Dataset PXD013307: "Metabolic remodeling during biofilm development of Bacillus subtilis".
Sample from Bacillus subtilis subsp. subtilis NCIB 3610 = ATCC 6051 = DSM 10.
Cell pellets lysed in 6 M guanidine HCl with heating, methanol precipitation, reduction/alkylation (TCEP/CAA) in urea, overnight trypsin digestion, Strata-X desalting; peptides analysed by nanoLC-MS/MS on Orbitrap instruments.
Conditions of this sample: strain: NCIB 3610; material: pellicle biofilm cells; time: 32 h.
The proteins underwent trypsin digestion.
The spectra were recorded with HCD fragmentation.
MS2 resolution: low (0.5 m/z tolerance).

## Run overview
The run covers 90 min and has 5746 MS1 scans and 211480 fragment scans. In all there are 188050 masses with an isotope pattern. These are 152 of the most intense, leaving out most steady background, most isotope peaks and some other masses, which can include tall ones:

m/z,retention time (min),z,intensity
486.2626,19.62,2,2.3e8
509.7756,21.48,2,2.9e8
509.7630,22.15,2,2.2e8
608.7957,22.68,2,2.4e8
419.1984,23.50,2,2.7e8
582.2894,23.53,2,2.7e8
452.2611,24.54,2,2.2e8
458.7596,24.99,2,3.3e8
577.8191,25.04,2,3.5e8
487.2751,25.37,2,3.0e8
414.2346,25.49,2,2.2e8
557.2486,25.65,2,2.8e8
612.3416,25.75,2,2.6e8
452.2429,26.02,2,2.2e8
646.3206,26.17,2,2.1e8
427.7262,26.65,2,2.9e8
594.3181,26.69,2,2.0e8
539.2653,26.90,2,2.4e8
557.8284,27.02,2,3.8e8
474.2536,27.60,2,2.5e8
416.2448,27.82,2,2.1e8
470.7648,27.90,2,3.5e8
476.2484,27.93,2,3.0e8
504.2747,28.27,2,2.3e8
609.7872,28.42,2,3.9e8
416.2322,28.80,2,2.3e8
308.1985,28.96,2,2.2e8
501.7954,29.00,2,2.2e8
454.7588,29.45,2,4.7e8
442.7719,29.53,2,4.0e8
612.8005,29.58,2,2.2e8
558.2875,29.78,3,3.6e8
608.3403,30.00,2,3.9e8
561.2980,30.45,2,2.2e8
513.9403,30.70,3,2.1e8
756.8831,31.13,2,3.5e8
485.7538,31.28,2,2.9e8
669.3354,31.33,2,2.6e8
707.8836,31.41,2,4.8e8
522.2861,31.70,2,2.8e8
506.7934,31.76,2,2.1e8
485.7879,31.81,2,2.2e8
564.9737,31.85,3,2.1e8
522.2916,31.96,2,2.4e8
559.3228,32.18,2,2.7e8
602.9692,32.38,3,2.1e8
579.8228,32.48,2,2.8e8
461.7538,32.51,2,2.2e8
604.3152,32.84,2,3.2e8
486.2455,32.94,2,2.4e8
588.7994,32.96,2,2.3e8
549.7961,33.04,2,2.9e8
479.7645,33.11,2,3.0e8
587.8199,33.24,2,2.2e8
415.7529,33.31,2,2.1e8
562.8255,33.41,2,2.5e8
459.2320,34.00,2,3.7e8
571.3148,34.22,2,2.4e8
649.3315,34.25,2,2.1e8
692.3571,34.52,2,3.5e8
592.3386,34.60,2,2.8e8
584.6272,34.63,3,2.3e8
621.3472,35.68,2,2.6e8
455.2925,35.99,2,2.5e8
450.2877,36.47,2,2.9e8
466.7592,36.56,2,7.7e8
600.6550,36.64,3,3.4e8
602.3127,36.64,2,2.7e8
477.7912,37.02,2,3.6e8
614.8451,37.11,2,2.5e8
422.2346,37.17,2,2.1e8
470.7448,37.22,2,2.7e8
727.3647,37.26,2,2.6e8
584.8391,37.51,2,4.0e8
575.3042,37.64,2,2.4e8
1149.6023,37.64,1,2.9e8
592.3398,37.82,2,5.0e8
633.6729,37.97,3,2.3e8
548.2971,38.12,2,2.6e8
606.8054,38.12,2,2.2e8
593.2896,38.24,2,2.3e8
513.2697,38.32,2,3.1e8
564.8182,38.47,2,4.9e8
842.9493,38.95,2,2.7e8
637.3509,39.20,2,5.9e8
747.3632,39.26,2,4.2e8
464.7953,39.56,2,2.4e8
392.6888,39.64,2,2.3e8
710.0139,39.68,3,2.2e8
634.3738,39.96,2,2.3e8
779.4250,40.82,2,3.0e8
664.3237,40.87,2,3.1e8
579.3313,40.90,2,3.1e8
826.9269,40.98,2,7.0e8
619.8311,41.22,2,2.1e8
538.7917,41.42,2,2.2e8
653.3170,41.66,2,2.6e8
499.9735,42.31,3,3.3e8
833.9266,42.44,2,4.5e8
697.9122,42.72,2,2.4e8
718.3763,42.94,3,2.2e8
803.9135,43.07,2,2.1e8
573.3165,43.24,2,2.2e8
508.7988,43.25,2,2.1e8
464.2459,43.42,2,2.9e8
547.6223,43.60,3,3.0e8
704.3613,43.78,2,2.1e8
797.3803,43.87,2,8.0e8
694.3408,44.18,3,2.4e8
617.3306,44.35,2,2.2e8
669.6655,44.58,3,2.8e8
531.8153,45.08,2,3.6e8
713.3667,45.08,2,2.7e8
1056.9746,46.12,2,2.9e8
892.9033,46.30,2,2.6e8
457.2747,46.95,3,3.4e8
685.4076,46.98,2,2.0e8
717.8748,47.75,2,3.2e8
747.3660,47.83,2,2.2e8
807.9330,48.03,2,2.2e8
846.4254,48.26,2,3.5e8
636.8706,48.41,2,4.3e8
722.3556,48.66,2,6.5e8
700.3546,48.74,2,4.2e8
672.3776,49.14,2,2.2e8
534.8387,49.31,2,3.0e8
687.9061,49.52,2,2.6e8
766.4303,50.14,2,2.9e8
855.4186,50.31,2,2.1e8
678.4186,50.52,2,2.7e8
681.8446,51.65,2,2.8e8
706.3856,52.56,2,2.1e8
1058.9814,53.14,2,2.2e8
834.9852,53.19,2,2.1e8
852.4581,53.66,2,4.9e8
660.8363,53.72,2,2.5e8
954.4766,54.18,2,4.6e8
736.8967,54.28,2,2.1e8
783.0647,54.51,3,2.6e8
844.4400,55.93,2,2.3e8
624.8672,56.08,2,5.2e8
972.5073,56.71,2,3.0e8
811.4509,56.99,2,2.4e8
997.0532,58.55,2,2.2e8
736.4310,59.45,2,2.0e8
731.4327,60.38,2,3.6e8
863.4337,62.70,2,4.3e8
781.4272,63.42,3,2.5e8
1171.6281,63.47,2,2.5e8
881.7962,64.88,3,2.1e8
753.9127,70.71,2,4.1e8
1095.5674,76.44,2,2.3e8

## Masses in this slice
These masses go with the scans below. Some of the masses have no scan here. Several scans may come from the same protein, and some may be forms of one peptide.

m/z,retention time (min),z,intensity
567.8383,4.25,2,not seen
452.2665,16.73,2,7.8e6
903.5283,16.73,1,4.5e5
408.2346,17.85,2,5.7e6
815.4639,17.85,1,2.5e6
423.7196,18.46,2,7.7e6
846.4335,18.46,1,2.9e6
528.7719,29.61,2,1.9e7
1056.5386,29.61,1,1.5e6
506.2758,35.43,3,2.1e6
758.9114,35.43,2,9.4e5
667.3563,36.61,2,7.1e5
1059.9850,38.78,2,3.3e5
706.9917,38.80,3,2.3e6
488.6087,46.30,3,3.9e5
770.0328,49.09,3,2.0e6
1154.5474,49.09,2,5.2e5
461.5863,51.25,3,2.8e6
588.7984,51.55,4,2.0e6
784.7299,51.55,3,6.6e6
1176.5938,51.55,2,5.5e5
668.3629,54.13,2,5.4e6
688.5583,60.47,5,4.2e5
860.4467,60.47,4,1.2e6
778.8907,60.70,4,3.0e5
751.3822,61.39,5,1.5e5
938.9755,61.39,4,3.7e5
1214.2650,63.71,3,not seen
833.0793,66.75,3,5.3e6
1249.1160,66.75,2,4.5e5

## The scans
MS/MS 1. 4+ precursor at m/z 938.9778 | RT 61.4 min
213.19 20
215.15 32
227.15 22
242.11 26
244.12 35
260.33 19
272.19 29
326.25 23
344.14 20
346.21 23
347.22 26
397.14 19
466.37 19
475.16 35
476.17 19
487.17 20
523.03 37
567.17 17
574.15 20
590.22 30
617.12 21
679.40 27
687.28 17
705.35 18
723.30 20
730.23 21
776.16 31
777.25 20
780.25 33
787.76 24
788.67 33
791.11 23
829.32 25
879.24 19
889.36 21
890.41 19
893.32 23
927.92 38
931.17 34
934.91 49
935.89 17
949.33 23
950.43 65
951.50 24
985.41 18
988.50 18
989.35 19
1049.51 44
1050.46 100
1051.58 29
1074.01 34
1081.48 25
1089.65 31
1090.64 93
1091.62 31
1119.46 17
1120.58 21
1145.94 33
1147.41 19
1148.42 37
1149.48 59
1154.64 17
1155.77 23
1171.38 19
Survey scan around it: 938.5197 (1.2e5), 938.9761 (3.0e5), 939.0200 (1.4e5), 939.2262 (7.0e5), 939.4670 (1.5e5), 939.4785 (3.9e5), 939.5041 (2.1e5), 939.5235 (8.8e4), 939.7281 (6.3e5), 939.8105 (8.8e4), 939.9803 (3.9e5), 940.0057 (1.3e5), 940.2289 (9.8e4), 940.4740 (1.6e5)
First choice: KDYEAALASLAALKEPIDAYFDHTMVIADNESLK (prob. 99%)
Protein: Glycine--tRNA ligase beta subunit (glyS, P54381)
Peak annotations: 347.22 y3; 590.22 y5; 705.35 y6; 776.16 y7; 889.36 y8; 988.50 y9; 1119.46 y10; 679.40 y12(2+); 1154.64 y20(2+); 244.12 b2; 949.33 b9; 475.16 b9(2+); 567.17 b11(2+); 723.30 b14(2+); 787.76 b15(2+); 893.32 b17(2+); 950.43 b18(2+); 242.11 y2-H2O; 687.28 y6-H2O

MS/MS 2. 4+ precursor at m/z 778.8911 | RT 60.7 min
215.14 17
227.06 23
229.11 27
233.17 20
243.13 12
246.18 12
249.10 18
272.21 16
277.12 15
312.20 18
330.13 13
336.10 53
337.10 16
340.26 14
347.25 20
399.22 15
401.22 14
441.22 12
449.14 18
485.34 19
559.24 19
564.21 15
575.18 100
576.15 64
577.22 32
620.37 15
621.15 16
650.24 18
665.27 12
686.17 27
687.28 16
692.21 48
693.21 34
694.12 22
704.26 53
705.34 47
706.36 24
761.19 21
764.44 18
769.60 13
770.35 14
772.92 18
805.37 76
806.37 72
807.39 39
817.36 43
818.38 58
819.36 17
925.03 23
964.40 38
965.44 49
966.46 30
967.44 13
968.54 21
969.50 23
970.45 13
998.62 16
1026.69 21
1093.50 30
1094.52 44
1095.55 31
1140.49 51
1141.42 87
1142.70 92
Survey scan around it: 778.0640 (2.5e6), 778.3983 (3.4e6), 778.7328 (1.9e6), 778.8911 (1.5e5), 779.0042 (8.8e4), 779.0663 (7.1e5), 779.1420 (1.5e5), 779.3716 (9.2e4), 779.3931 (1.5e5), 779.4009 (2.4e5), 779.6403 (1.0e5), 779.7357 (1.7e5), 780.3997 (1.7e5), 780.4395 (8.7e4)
First choice: AAEISKFDLVTHMIYEFPELQGIM(ox)GEK (prob. 60%)
Protein: Glycine--tRNA ligase beta subunit (glyS, P54381), if the peptide is right
Peak annotations: 650.24 y6; 559.24 y10(2+); 969.50 y16(2+); 272.21 b3; 925.03 b16(2+); 998.62 b17(2+)

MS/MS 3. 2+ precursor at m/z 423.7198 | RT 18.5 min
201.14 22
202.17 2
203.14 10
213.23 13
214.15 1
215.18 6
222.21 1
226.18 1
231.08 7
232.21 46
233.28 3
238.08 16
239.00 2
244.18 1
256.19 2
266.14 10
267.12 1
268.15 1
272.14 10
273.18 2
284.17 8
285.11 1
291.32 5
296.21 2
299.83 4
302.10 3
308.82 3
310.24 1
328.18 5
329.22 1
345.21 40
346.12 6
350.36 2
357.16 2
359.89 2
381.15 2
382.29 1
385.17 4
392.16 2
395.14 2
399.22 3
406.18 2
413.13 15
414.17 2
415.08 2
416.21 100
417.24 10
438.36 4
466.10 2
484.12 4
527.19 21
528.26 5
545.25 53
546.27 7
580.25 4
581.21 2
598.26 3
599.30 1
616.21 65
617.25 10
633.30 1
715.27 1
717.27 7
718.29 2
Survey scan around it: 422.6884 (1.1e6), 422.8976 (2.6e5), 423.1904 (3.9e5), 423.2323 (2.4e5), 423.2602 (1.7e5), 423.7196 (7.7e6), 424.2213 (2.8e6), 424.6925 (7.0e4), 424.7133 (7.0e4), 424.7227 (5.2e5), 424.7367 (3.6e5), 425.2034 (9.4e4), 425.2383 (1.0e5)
First choice: ETAEALGR (prob. 99%)
Protein: Glycine--tRNA ligase beta subunit (glyS, P54381)
Peak annotations: 232.21 y2; 345.21 y3; 416.21 y4; 545.25 y5; 616.21 y6; 308.82 y6(2+); 717.27 y7; 231.08 b2; 302.10 b3; 328.18 y3-NH3; 399.22 y4-NH3; 527.19 y5-H2O; 284.17 b3-H2O; 413.13 b4-H2O; 484.12 b5-H2O; 203.14 a2; 414.17 b4-H2O isotope; 417.24 y4 isotope; 546.27 y5 isotope; 617.25 y6 isotope; 718.29 y7 isotope

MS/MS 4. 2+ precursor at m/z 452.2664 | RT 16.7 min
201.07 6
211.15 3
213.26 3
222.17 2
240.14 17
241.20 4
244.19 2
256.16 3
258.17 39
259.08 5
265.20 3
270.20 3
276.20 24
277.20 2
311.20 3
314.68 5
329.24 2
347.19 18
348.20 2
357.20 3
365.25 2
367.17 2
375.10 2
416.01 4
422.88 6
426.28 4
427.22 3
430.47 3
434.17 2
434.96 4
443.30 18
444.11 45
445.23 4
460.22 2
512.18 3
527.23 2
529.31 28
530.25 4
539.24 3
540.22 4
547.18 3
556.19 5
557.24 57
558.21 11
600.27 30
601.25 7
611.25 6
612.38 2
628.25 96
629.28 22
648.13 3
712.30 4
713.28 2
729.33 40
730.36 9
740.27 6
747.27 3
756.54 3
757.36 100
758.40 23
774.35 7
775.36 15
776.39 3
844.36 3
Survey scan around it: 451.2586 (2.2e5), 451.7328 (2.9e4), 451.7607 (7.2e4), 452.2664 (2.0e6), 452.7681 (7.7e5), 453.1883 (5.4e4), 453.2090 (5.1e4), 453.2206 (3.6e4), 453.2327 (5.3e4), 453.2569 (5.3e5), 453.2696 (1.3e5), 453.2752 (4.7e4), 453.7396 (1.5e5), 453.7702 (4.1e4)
First choice: RVTSIAEK (prob. 99%)
Protein: Glycine--tRNA ligase beta subunit (glyS, P54381)
Peak annotations: 276.20 y2; 347.19 y3; 460.22 y4; 547.18 y5; 747.27 y7; 256.16 b2; 357.20 b3; 444.11 b4; 557.24 b5; 628.25 b6; 757.36 b7; 426.28 b4-H2O; 539.24 b5-H2O; 540.22 b5-NH3; 611.25 b6-NH3; 740.27 b7-NH3; 529.31 y5-H2O or a5; 443.30 p-H2O(2+); 445.23 b4 isotope; 558.21 b5 isotope; 612.38 b6-NH3 isotope; 629.28 b6 isotope; 758.40 b7 isotope

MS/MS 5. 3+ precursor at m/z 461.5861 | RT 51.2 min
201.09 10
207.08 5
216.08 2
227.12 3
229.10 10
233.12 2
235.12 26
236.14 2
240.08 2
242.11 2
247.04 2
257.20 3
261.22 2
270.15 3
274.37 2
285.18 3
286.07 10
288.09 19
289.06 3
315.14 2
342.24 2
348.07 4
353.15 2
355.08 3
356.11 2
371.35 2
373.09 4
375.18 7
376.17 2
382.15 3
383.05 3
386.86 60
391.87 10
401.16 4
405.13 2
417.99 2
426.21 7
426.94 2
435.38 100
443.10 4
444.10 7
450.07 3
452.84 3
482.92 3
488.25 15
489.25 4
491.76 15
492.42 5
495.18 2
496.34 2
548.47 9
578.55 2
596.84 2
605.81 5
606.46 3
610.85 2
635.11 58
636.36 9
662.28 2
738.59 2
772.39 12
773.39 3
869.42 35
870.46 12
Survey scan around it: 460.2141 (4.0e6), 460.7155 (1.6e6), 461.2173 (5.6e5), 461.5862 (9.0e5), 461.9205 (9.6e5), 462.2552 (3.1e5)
First choice: LDTIASFFSIGVI (prob. 90%)
Protein: Glycine--tRNA ligase beta subunit (glyS, P54381)
Peak annotations: 288.09 y3; 401.16 y4; 488.25 y5; 635.11 y6; 869.42 y8; 229.10 b2; 443.10 b4; 491.76 b9(2+); 548.47 b10(2+); 270.15 y3-H2O; 201.09 a2; 489.25 y5 isotope; 870.46 y8 isotope

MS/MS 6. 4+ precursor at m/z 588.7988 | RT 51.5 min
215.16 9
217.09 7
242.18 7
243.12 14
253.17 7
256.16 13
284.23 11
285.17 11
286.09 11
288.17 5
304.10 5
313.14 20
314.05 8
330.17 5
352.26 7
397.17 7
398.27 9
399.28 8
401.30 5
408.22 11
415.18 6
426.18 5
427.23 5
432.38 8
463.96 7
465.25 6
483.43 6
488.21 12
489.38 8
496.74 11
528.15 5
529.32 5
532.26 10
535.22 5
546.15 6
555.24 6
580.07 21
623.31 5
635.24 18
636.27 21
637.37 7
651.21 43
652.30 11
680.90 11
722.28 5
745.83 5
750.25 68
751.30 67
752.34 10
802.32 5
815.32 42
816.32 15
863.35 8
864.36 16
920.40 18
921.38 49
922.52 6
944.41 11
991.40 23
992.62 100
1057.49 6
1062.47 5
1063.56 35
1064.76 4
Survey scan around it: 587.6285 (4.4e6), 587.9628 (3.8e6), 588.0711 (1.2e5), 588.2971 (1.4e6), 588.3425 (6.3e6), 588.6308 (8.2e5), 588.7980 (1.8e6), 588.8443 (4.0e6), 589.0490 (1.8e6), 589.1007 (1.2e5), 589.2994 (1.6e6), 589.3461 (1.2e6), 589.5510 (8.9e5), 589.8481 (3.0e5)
First choice: HDVIDAVLESSELEPYSALHK (prob. 99%)
Protein: Glycine--tRNA ligase beta subunit (glyS, P54381)
Peak annotations: 397.17 y3; 555.24 y5; 815.32 y7; 408.22 y7(2+); 944.41 y8; 1057.49 y9; 680.90 y12(2+); 465.25 b4; 580.07 b5; 651.21 b6; 750.25 b7; 863.35 b8; 496.74 b9(2+); 722.28 a7; 652.30 b6 isotope; 816.32 y7 isotope

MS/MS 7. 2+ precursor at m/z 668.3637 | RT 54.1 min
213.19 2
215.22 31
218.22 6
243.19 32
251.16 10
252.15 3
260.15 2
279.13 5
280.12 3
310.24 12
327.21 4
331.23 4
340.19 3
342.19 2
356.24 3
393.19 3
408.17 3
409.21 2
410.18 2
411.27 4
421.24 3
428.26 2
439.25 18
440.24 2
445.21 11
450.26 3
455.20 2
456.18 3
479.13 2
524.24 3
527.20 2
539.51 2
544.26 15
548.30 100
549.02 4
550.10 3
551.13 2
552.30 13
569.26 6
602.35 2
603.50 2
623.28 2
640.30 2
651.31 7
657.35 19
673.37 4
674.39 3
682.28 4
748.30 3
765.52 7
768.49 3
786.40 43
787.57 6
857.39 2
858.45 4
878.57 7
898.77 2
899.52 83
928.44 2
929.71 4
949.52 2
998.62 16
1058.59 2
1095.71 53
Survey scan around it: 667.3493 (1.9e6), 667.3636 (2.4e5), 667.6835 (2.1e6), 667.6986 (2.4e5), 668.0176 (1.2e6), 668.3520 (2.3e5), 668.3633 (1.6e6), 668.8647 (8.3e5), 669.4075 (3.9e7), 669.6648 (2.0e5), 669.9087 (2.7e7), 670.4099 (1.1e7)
First choice: DYEAALASLAALK (prob. 99%)
Protein: Glycine--tRNA ligase beta subunit (glyS, P54381)
Peak annotations: 260.15 y2; 331.23 y3; 602.35 y6; 673.37 y7; 786.40 y8; 928.44 y10; 279.13 b2; 408.17 b3; 479.13 b4; 243.19 y2-NH3; 768.49 y8-H2O; 1058.59 b11-H2O; 251.16 a2; 787.57 y8 isotope

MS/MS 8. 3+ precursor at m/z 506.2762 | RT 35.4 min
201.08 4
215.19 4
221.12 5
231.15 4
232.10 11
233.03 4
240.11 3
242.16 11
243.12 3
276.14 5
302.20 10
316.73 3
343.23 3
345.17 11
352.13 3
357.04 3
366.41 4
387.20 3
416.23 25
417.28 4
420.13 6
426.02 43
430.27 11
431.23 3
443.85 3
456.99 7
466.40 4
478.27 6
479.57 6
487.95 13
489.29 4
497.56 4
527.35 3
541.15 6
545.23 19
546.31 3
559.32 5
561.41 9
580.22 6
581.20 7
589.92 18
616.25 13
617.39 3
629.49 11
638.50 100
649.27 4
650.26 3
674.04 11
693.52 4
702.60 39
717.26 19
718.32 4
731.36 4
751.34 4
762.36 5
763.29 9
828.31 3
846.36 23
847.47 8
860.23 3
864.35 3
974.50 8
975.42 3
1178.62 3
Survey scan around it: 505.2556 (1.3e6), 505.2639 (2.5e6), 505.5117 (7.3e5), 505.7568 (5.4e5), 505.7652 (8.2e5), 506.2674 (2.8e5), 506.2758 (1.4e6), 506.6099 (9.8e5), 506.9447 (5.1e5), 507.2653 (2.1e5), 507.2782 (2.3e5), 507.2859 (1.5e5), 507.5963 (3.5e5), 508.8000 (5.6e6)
Compared with scan 3, the neutral mass is about 670.38 Da heavier. Recurring here: that scan's y2, y3, y4, y5, y6 and y7.
First choice: LGAPGFKETAEALGR (prob. 99%)
Protein: Glycine--tRNA ligase beta subunit (glyS, P54381)
Peak annotations: 232.10 y2; 345.17 y3; 416.23 y4; 545.23 y5; 616.25 y6; 717.26 y7; 846.36 y8; 974.50 y9; 487.95 y9(2+); 561.41 y10(2+); 1178.62 y11; 589.92 y11(2+); 638.50 y12(2+); 426.02 y12(3+); 674.04 y13(2+); 702.60 y14(2+); 242.16 b3; 629.49 y12-H2O(2+); 417.28 y4 isotope; 546.31 y5 isotope; 617.39 y6 isotope; 718.32 y7 isotope; 847.47 y8 isotope; 975.42 y9 isotope

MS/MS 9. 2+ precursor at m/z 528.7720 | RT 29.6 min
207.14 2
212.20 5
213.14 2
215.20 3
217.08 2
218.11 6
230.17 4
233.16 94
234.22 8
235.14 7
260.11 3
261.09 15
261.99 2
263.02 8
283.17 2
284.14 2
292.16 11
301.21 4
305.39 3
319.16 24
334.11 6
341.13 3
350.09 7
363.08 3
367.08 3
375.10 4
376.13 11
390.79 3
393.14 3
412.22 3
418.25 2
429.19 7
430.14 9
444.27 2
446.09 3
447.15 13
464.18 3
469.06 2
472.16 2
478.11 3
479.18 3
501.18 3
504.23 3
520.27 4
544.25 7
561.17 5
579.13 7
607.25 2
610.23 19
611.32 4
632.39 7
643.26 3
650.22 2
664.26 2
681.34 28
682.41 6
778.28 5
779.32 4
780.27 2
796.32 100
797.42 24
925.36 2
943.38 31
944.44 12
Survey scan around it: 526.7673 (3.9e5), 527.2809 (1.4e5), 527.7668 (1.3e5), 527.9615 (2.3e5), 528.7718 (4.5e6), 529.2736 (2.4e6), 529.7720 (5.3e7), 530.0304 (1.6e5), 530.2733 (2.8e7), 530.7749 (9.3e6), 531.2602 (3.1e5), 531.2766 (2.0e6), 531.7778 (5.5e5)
First choice: LFDAYQTAK (prob. 99%)
Protein: Glycine--tRNA ligase beta subunit (glyS, P54381)
Peak annotations: 218.11 y2; 319.16 y3; 681.34 y6; 796.32 y7; 943.38 y8; 261.09 b2; 376.13 b3; 301.21 y3-H2O; 430.14 y4-NH3; 664.26 y6-NH3; 778.28 y7-H2O; 925.36 y8-H2O; 233.16 a2; 447.15 y4 or b4; 610.23 y5 or b5; 682.41 y6 isotope; 797.42 y7 isotope; 944.44 y8 isotope

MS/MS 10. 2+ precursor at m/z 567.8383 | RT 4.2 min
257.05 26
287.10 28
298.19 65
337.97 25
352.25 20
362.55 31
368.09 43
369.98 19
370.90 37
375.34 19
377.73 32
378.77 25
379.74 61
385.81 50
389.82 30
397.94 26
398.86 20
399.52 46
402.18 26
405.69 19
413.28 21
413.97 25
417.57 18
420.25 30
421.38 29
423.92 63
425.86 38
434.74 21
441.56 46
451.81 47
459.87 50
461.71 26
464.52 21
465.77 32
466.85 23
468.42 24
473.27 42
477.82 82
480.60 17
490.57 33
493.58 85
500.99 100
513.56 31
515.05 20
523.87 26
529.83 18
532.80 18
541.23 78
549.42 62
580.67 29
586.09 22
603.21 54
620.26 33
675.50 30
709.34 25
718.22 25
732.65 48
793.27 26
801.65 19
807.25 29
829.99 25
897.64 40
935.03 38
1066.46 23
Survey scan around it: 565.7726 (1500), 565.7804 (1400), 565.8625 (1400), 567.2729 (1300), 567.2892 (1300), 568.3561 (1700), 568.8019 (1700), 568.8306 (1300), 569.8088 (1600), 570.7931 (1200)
First choice: none found

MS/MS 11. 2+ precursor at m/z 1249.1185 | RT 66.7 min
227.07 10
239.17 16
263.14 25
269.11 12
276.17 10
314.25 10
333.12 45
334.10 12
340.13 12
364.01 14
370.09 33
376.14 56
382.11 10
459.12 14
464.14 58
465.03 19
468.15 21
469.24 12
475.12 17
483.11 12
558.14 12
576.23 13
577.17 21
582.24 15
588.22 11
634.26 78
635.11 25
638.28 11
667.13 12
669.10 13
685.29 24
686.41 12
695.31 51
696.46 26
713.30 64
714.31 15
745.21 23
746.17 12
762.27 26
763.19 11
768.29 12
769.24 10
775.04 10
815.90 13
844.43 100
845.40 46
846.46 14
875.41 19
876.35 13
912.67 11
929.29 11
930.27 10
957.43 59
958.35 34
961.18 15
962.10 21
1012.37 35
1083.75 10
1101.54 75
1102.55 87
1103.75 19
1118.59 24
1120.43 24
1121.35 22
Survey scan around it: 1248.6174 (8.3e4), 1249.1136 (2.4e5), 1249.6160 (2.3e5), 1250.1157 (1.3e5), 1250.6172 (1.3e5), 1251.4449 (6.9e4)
First choice: FDLVTHMIYEFPELQGIMGEK (prob. 99%)
Protein: Glycine--tRNA ligase beta subunit (glyS, P54381)
Peak annotations: 276.17 y2; 333.12 y3; 464.14 y4; 577.17 y5; 634.26 y6; 762.27 y7; 875.41 y8; 1101.54 y10; 1012.37 y17(2+); 263.14 b2; 376.14 b3; 475.12 b4; 576.23 b5; 713.30 b6; 844.43 b7; 957.43 b8; 1120.43 b9; 558.14 b5-H2O; 695.31 b6-H2O; 685.29 a6; 465.03 y4 isotope; 635.11 y6 isotope; 696.46 b6-H2O isotope; 714.31 b6 isotope; 763.19 y7 isotope; 845.40 b7 isotope; 876.35 y8 isotope; 958.35 b8 isotope

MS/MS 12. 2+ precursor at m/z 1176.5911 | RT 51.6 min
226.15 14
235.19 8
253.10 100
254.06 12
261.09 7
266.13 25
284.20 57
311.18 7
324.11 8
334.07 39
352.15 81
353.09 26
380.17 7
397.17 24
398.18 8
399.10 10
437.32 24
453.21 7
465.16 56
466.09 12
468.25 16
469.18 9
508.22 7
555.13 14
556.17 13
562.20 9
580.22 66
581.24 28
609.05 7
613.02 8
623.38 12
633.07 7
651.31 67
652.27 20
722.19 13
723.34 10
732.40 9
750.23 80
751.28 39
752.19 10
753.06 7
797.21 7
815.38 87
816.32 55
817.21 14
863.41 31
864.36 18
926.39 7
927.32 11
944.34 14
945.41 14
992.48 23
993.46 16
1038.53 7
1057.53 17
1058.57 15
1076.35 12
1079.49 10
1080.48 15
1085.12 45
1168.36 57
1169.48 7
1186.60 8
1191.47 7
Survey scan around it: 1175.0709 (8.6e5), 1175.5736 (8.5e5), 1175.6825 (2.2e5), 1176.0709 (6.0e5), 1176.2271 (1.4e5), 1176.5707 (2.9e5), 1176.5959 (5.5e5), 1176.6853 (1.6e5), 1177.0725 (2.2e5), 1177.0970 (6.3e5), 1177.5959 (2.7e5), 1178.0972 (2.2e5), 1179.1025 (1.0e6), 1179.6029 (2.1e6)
The same neutral mass as scan 6, in a different charge state and at about the same time. The peaks in common include that scan's b5, b6, b7, b8, y3, y5, y7 and y9.
First choice: HDVIDAVLESSELEPYSALHK (prob. 99%)
Protein: Glycine--tRNA ligase beta subunit (glyS, P54381)
Peak annotations: 284.20 y2; 397.17 y3; 468.25 y4; 555.13 y5; 815.38 y7; 1057.53 y9; 1186.60 y10; 253.10 b2; 352.15 b3; 465.16 b4; 580.22 b5; 651.31 b6; 750.23 b7; 863.41 b8; 992.48 b9; 1079.49 b10; 266.13 y2-H2O; 380.17 y3-NH3; 926.39 y8-H2O; 927.32 y8-NH3; 334.07 b3-H2O; 562.20 b5-H2O; 732.40 b7-H2O; 324.11 a3; 944.34 y8 or y17(2+); 1168.36 p-NH3(2+); 353.09 b3 isotope; 398.18 y3 isotope; 466.09 b4 isotope; 581.24 b5 isotope; 652.27 b6 isotope; 751.28 b7 isotope; 816.32 y7 isotope; 864.36 b8 isotope; 993.46 b9 isotope

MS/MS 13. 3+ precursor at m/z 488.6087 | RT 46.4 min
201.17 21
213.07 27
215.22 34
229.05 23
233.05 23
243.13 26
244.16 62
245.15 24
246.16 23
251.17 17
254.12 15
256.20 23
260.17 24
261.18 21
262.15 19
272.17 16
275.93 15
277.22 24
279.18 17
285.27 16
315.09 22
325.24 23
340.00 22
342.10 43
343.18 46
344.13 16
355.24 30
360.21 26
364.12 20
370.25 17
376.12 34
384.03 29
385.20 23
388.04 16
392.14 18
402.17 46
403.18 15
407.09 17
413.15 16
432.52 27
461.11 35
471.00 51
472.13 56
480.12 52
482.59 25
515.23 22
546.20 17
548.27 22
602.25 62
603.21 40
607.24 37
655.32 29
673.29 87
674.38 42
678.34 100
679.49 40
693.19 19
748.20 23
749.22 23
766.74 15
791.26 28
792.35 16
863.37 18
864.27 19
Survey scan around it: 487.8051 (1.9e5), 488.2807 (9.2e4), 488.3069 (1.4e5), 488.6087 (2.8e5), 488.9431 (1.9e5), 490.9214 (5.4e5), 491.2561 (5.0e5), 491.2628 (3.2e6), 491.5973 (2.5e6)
Compared with scan 7, the neutral mass is about 128.09 Da heavier. Recurring here: that scan's y2, y6 and y7. Shifted by that mass: that scan's b2 to 407.09 (b3 here), b4 to 607.24 (b5 here).
First choice: KDYEAALASLAALK (prob. 99%)
Protein: Glycine--tRNA ligase beta subunit (glyS, P54381)
Peak annotations: 260.17 y2; 402.17 y4; 515.23 y5; 602.25 y6; 673.29 y7; 244.16 b2; 407.09 b3; 607.24 b5; 678.34 b6; 791.26 b7; 482.59 p-H2O(3+); 403.18 y4 isotope; 674.38 y7 isotope; 679.49 b6 isotope; 792.35 b7 isotope

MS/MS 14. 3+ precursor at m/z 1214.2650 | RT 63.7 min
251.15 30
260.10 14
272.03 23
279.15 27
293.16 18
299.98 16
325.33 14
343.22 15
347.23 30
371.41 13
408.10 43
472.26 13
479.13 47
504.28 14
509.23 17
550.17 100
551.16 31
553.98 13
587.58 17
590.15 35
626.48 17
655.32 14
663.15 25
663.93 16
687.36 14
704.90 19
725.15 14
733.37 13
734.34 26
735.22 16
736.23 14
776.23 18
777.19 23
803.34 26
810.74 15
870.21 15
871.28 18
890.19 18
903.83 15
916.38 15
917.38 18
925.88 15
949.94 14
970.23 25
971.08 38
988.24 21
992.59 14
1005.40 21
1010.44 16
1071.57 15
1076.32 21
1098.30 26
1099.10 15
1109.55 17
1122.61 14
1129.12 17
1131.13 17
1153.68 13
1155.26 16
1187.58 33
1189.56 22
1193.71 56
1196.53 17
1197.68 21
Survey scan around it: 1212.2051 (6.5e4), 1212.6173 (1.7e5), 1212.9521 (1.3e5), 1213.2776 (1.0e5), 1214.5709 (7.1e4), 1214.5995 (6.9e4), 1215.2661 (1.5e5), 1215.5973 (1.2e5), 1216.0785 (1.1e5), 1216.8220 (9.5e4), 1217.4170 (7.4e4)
Compared with scan 1, the neutral mass is about 112.11 Da lighter. Recurring here: scan 1's y3, y5 and y7. Shifted by that mass, divided by the ion's charge: scan 1's y20(2+) to 1098.30 (y19(2+) here).
First choice: DYEAALASLAALKEPIDAYFDHTM(ox)VIADNESLK (prob. 99%)
Protein: Glycine--tRNA ligase beta subunit (glyS, P54381)
Peak annotations: 260.10 y2; 347.23 y3; 590.15 y5; 776.23 y7; 1098.30 y19(2+); 279.15 b2; 408.10 b3; 479.13 b4; 550.17 b5; 663.15 b6; 734.34 b7; 1005.40 b10; 1189.56 b12; 803.34 b8-H2O; 916.38 b9-H2O; 251.15 a2; 687.36 y12(2+) or y6-H2O; 551.16 b5 isotope; 735.22 b7 isotope

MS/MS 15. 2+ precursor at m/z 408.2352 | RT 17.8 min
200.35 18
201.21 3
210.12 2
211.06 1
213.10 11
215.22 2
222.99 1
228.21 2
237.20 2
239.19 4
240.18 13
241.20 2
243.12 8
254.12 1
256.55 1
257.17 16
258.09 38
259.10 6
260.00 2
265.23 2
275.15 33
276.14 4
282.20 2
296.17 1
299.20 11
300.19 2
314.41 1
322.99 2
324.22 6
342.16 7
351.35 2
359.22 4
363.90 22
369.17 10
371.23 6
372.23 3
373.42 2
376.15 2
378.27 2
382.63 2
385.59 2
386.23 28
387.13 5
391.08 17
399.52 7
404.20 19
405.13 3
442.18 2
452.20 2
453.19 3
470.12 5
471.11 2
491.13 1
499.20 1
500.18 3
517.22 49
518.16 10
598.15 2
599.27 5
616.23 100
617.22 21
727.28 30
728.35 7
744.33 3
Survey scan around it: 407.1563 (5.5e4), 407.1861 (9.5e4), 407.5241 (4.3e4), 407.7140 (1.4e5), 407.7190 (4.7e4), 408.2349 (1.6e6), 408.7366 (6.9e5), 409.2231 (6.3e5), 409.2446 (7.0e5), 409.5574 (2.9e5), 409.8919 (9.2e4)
First choice: AQVLEQK (prob. 99%)
Protein: Glycine--tRNA ligase beta subunit (glyS, P54381)
Peak annotations: 275.15 y2; 404.20 y3; 517.22 y4; 616.23 y5; 744.33 y6; 299.20 b3; 257.17 y2-H2O; 258.09 y2-NH3; 386.23 y3-H2O; 500.18 y4-NH3; 599.27 y5-NH3; 363.90 y6-H2O(2+); 282.20 b3-NH3; 405.13 y3 isotope; 518.16 y4 isotope; 617.22 y5 isotope

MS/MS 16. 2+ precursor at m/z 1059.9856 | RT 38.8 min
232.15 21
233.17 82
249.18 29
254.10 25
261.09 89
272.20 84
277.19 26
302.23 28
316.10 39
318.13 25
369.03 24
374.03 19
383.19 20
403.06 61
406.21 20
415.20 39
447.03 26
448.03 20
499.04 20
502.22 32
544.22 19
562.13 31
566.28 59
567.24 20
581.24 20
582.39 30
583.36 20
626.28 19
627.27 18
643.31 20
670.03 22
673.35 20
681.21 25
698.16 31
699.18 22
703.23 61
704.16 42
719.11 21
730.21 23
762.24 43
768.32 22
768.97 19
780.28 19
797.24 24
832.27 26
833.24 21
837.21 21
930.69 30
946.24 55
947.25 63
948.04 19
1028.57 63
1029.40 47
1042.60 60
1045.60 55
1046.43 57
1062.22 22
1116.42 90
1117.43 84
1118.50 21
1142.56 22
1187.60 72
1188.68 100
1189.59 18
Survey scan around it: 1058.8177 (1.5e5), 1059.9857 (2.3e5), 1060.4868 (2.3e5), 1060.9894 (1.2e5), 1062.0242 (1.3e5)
First choice: M(ox)LGEDEAVAAAVNEHYMPR (prob. 99%)
Protein: Glycine--tRNA ligase beta subunit (glyS, P54381)
Peak annotations: 272.20 y2; 403.06 y3; 566.28 y4; 703.23 y5; 832.27 y6; 946.24 y7; 1045.60 y8; 1116.42 y9; 1187.60 y10; 261.09 b2; 318.13 b3; 447.03 b4; 562.13 b5; 762.24 b7; 254.10 y2-H2O; 544.22 b5-H2O; 673.35 b6-H2O; 233.17 a2; 567.24 y4 isotope

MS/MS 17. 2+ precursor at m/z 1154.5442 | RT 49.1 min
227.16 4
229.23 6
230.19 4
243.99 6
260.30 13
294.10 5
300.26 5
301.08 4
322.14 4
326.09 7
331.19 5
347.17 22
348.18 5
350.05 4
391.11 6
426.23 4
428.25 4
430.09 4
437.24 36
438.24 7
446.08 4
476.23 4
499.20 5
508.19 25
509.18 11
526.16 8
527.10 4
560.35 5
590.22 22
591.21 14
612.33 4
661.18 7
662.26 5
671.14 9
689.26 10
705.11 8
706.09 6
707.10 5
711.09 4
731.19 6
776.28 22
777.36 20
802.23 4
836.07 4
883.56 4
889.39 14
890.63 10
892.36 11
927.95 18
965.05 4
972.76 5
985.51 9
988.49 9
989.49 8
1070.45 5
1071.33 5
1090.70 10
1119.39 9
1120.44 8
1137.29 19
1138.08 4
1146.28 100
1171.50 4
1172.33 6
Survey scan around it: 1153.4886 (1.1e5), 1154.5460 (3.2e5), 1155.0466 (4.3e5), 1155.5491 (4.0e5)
Relative to scan 1, the neutral mass is about 1444.81 Da lighter. The peaks in common include that scan's y3, y5, y7, y8, y9 and y10.
First choice: EPIDAYFDHTMVIADNESLK (prob. 99%)
Protein: Glycine--tRNA ligase beta subunit (glyS, P54381)
Peak annotations: 260.30 y2; 347.17 y3; 476.23 y4; 590.22 y5; 776.28 y7; 889.39 y8; 988.49 y9; 1119.39 y10; 560.35 y10(2+); 892.36 y15(2+); 227.16 b2; 526.16 b5; 689.26 b6; 322.14 b3-H2O; 437.24 b4-H2O; 508.19 b5-H2O; 671.14 b6-H2O; 1070.45 b9-H2O; 1171.50 b10-H2O; 1146.28 p-NH3(2+); 438.24 b4-H2O isotope; 509.18 b5-H2O isotope; 527.10 b5 isotope

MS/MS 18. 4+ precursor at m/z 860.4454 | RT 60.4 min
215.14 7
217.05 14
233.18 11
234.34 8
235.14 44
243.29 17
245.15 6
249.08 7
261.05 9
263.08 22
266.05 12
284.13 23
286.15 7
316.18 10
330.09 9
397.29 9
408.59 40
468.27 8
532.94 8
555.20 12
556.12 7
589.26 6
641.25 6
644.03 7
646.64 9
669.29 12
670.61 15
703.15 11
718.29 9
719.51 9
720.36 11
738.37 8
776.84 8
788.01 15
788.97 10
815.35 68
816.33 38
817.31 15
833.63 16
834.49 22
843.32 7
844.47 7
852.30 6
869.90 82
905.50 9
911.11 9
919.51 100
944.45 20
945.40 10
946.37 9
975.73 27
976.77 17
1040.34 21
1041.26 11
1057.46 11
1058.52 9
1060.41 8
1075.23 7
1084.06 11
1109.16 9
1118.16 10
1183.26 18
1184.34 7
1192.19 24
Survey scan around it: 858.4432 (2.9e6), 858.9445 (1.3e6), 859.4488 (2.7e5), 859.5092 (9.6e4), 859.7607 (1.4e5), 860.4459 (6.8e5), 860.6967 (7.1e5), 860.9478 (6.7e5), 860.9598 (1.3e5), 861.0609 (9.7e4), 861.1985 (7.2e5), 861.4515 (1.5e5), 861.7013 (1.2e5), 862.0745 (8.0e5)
Relative to scan 12, this peptide measures about 1086.58 Da heavier. Shared peaks include that scan's y2, y3, y4, y5, y7 and y9.
First choice: YVLNAEQIRHDVIDAVLESSELEPYSALHK (prob. 99%)
Protein: Glycine--tRNA ligase beta subunit (glyS, P54381)
Peak annotations: 284.13 y2; 397.29 y3; 468.27 y4; 555.20 y5; 718.29 y6; 815.35 y7; 408.59 y7(2+); 944.45 y8; 1057.46 y9; 263.08 b2; 776.84 b13(2+); 869.90 b15(2+); 975.73 b17(2+); 1084.06 b19(2+); 266.05 y2-H2O; 245.15 b2-H2O; 1118.16 b20-H2O(2+); 235.14 a2; 816.33 y7 isotope; 945.40 y8 isotope; 1058.52 y9 isotope

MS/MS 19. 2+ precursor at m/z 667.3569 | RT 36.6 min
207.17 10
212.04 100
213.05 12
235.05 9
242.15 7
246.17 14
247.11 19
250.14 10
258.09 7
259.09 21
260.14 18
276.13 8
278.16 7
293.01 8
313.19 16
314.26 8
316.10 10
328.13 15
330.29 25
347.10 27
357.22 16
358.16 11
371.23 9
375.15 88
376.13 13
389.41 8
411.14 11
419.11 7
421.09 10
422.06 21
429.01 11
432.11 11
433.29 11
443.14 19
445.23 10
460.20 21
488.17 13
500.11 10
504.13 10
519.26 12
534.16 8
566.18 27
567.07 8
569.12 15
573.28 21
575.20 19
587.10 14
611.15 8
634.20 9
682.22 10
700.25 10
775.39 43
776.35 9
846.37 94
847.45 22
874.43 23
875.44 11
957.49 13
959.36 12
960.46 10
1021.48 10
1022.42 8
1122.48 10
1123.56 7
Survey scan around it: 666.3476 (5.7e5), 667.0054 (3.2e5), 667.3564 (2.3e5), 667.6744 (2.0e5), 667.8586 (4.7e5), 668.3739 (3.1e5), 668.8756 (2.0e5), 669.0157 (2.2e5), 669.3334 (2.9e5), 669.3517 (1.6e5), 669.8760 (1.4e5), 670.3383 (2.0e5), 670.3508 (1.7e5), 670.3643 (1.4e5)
First choice: LAQM(ox)VSLADEIK (prob. 99%)
Protein: Glycine--tRNA ligase beta subunit (glyS, P54381)
Peak annotations: 260.14 y2; 504.13 y4; 575.20 y5; 775.39 y7; 874.43 y8; 1021.48 y9; 313.19 b3; 460.20 b4; 242.15 y2-H2O; 371.23 y3-H2O; 443.14 b4-NH3; 432.11 a4; 776.35 y7 isotope; 875.44 y8 isotope; 1022.42 y9 isotope

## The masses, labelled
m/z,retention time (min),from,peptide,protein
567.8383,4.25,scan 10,not assigned,-
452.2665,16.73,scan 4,RVTSIAEK,glyS
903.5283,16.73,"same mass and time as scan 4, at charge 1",RVTSIAEK,glyS
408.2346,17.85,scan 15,AQVLEQK,glyS
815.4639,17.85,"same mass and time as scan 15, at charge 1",AQVLEQK,glyS
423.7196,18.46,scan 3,ETAEALGR,glyS
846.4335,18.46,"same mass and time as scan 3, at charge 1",ETAEALGR,glyS
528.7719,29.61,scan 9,LFDAYQTAK,glyS
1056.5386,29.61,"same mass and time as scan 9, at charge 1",LFDAYQTAK,glyS
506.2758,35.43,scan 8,LGAPGFKETAEALGR,glyS
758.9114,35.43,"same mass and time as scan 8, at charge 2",LGAPGFKETAEALGR,glyS
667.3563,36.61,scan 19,LAQM(ox)VSLADEIK,glyS
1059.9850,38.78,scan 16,M(ox)LGEDEAVAAAVNEHYMPR,glyS
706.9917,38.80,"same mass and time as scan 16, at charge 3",M(ox)LGEDEAVAAAVNEHYMPR,glyS
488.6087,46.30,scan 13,KDYEAALASLAALK,glyS
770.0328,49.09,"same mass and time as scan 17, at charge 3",EPIDAYFDHTMVIADNESLK,glyS
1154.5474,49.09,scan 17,EPIDAYFDHTMVIADNESLK,glyS
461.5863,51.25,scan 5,LDTIASFFSIGVI,glyS
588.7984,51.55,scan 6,HDVIDAVLESSELEPYSALHK,glyS
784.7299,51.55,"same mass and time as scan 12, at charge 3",HDVIDAVLESSELEPYSALHK,glyS
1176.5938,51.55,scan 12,HDVIDAVLESSELEPYSALHK,glyS
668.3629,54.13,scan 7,DYEAALASLAALK,glyS
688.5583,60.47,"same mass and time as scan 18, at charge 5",YVLNAEQIRHDVIDAVLESSELEPYSALHK,glyS
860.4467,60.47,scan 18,YVLNAEQIRHDVIDAVLESSELEPYSALHK,glyS
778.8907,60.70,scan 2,AAEISKFDLVTHMIYEFPELQGIM(ox)GEK (uncertain),"glyS, if the peptide is right"
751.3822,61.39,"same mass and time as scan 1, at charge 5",KDYEAALASLAALKEPIDAYFDHTMVIADNESLK,glyS
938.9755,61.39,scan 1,KDYEAALASLAALKEPIDAYFDHTMVIADNESLK,glyS
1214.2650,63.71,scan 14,DYEAALASLAALKEPIDAYFDHTM(ox)VIADNESLK,glyS
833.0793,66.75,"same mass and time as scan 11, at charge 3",FDLVTHMIYEFPELQGIMGEK,glyS
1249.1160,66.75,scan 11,FDLVTHMIYEFPELQGIMGEK,glyS

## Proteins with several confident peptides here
- Scans 1, 3, 4, 5, 6, 7, 8, 9, 11, 12, 13, 14, 15, 16, 17, 18 and 19: 16 peptides of Glycine--tRNA ligase beta subunit (glyS, P54381). These scans cover residues 364-371, 395-415, 419-437, 458-470, 525-576, 602-610, 620-653 and 657-668 of its 679 residues. Scan 2 may belong here too.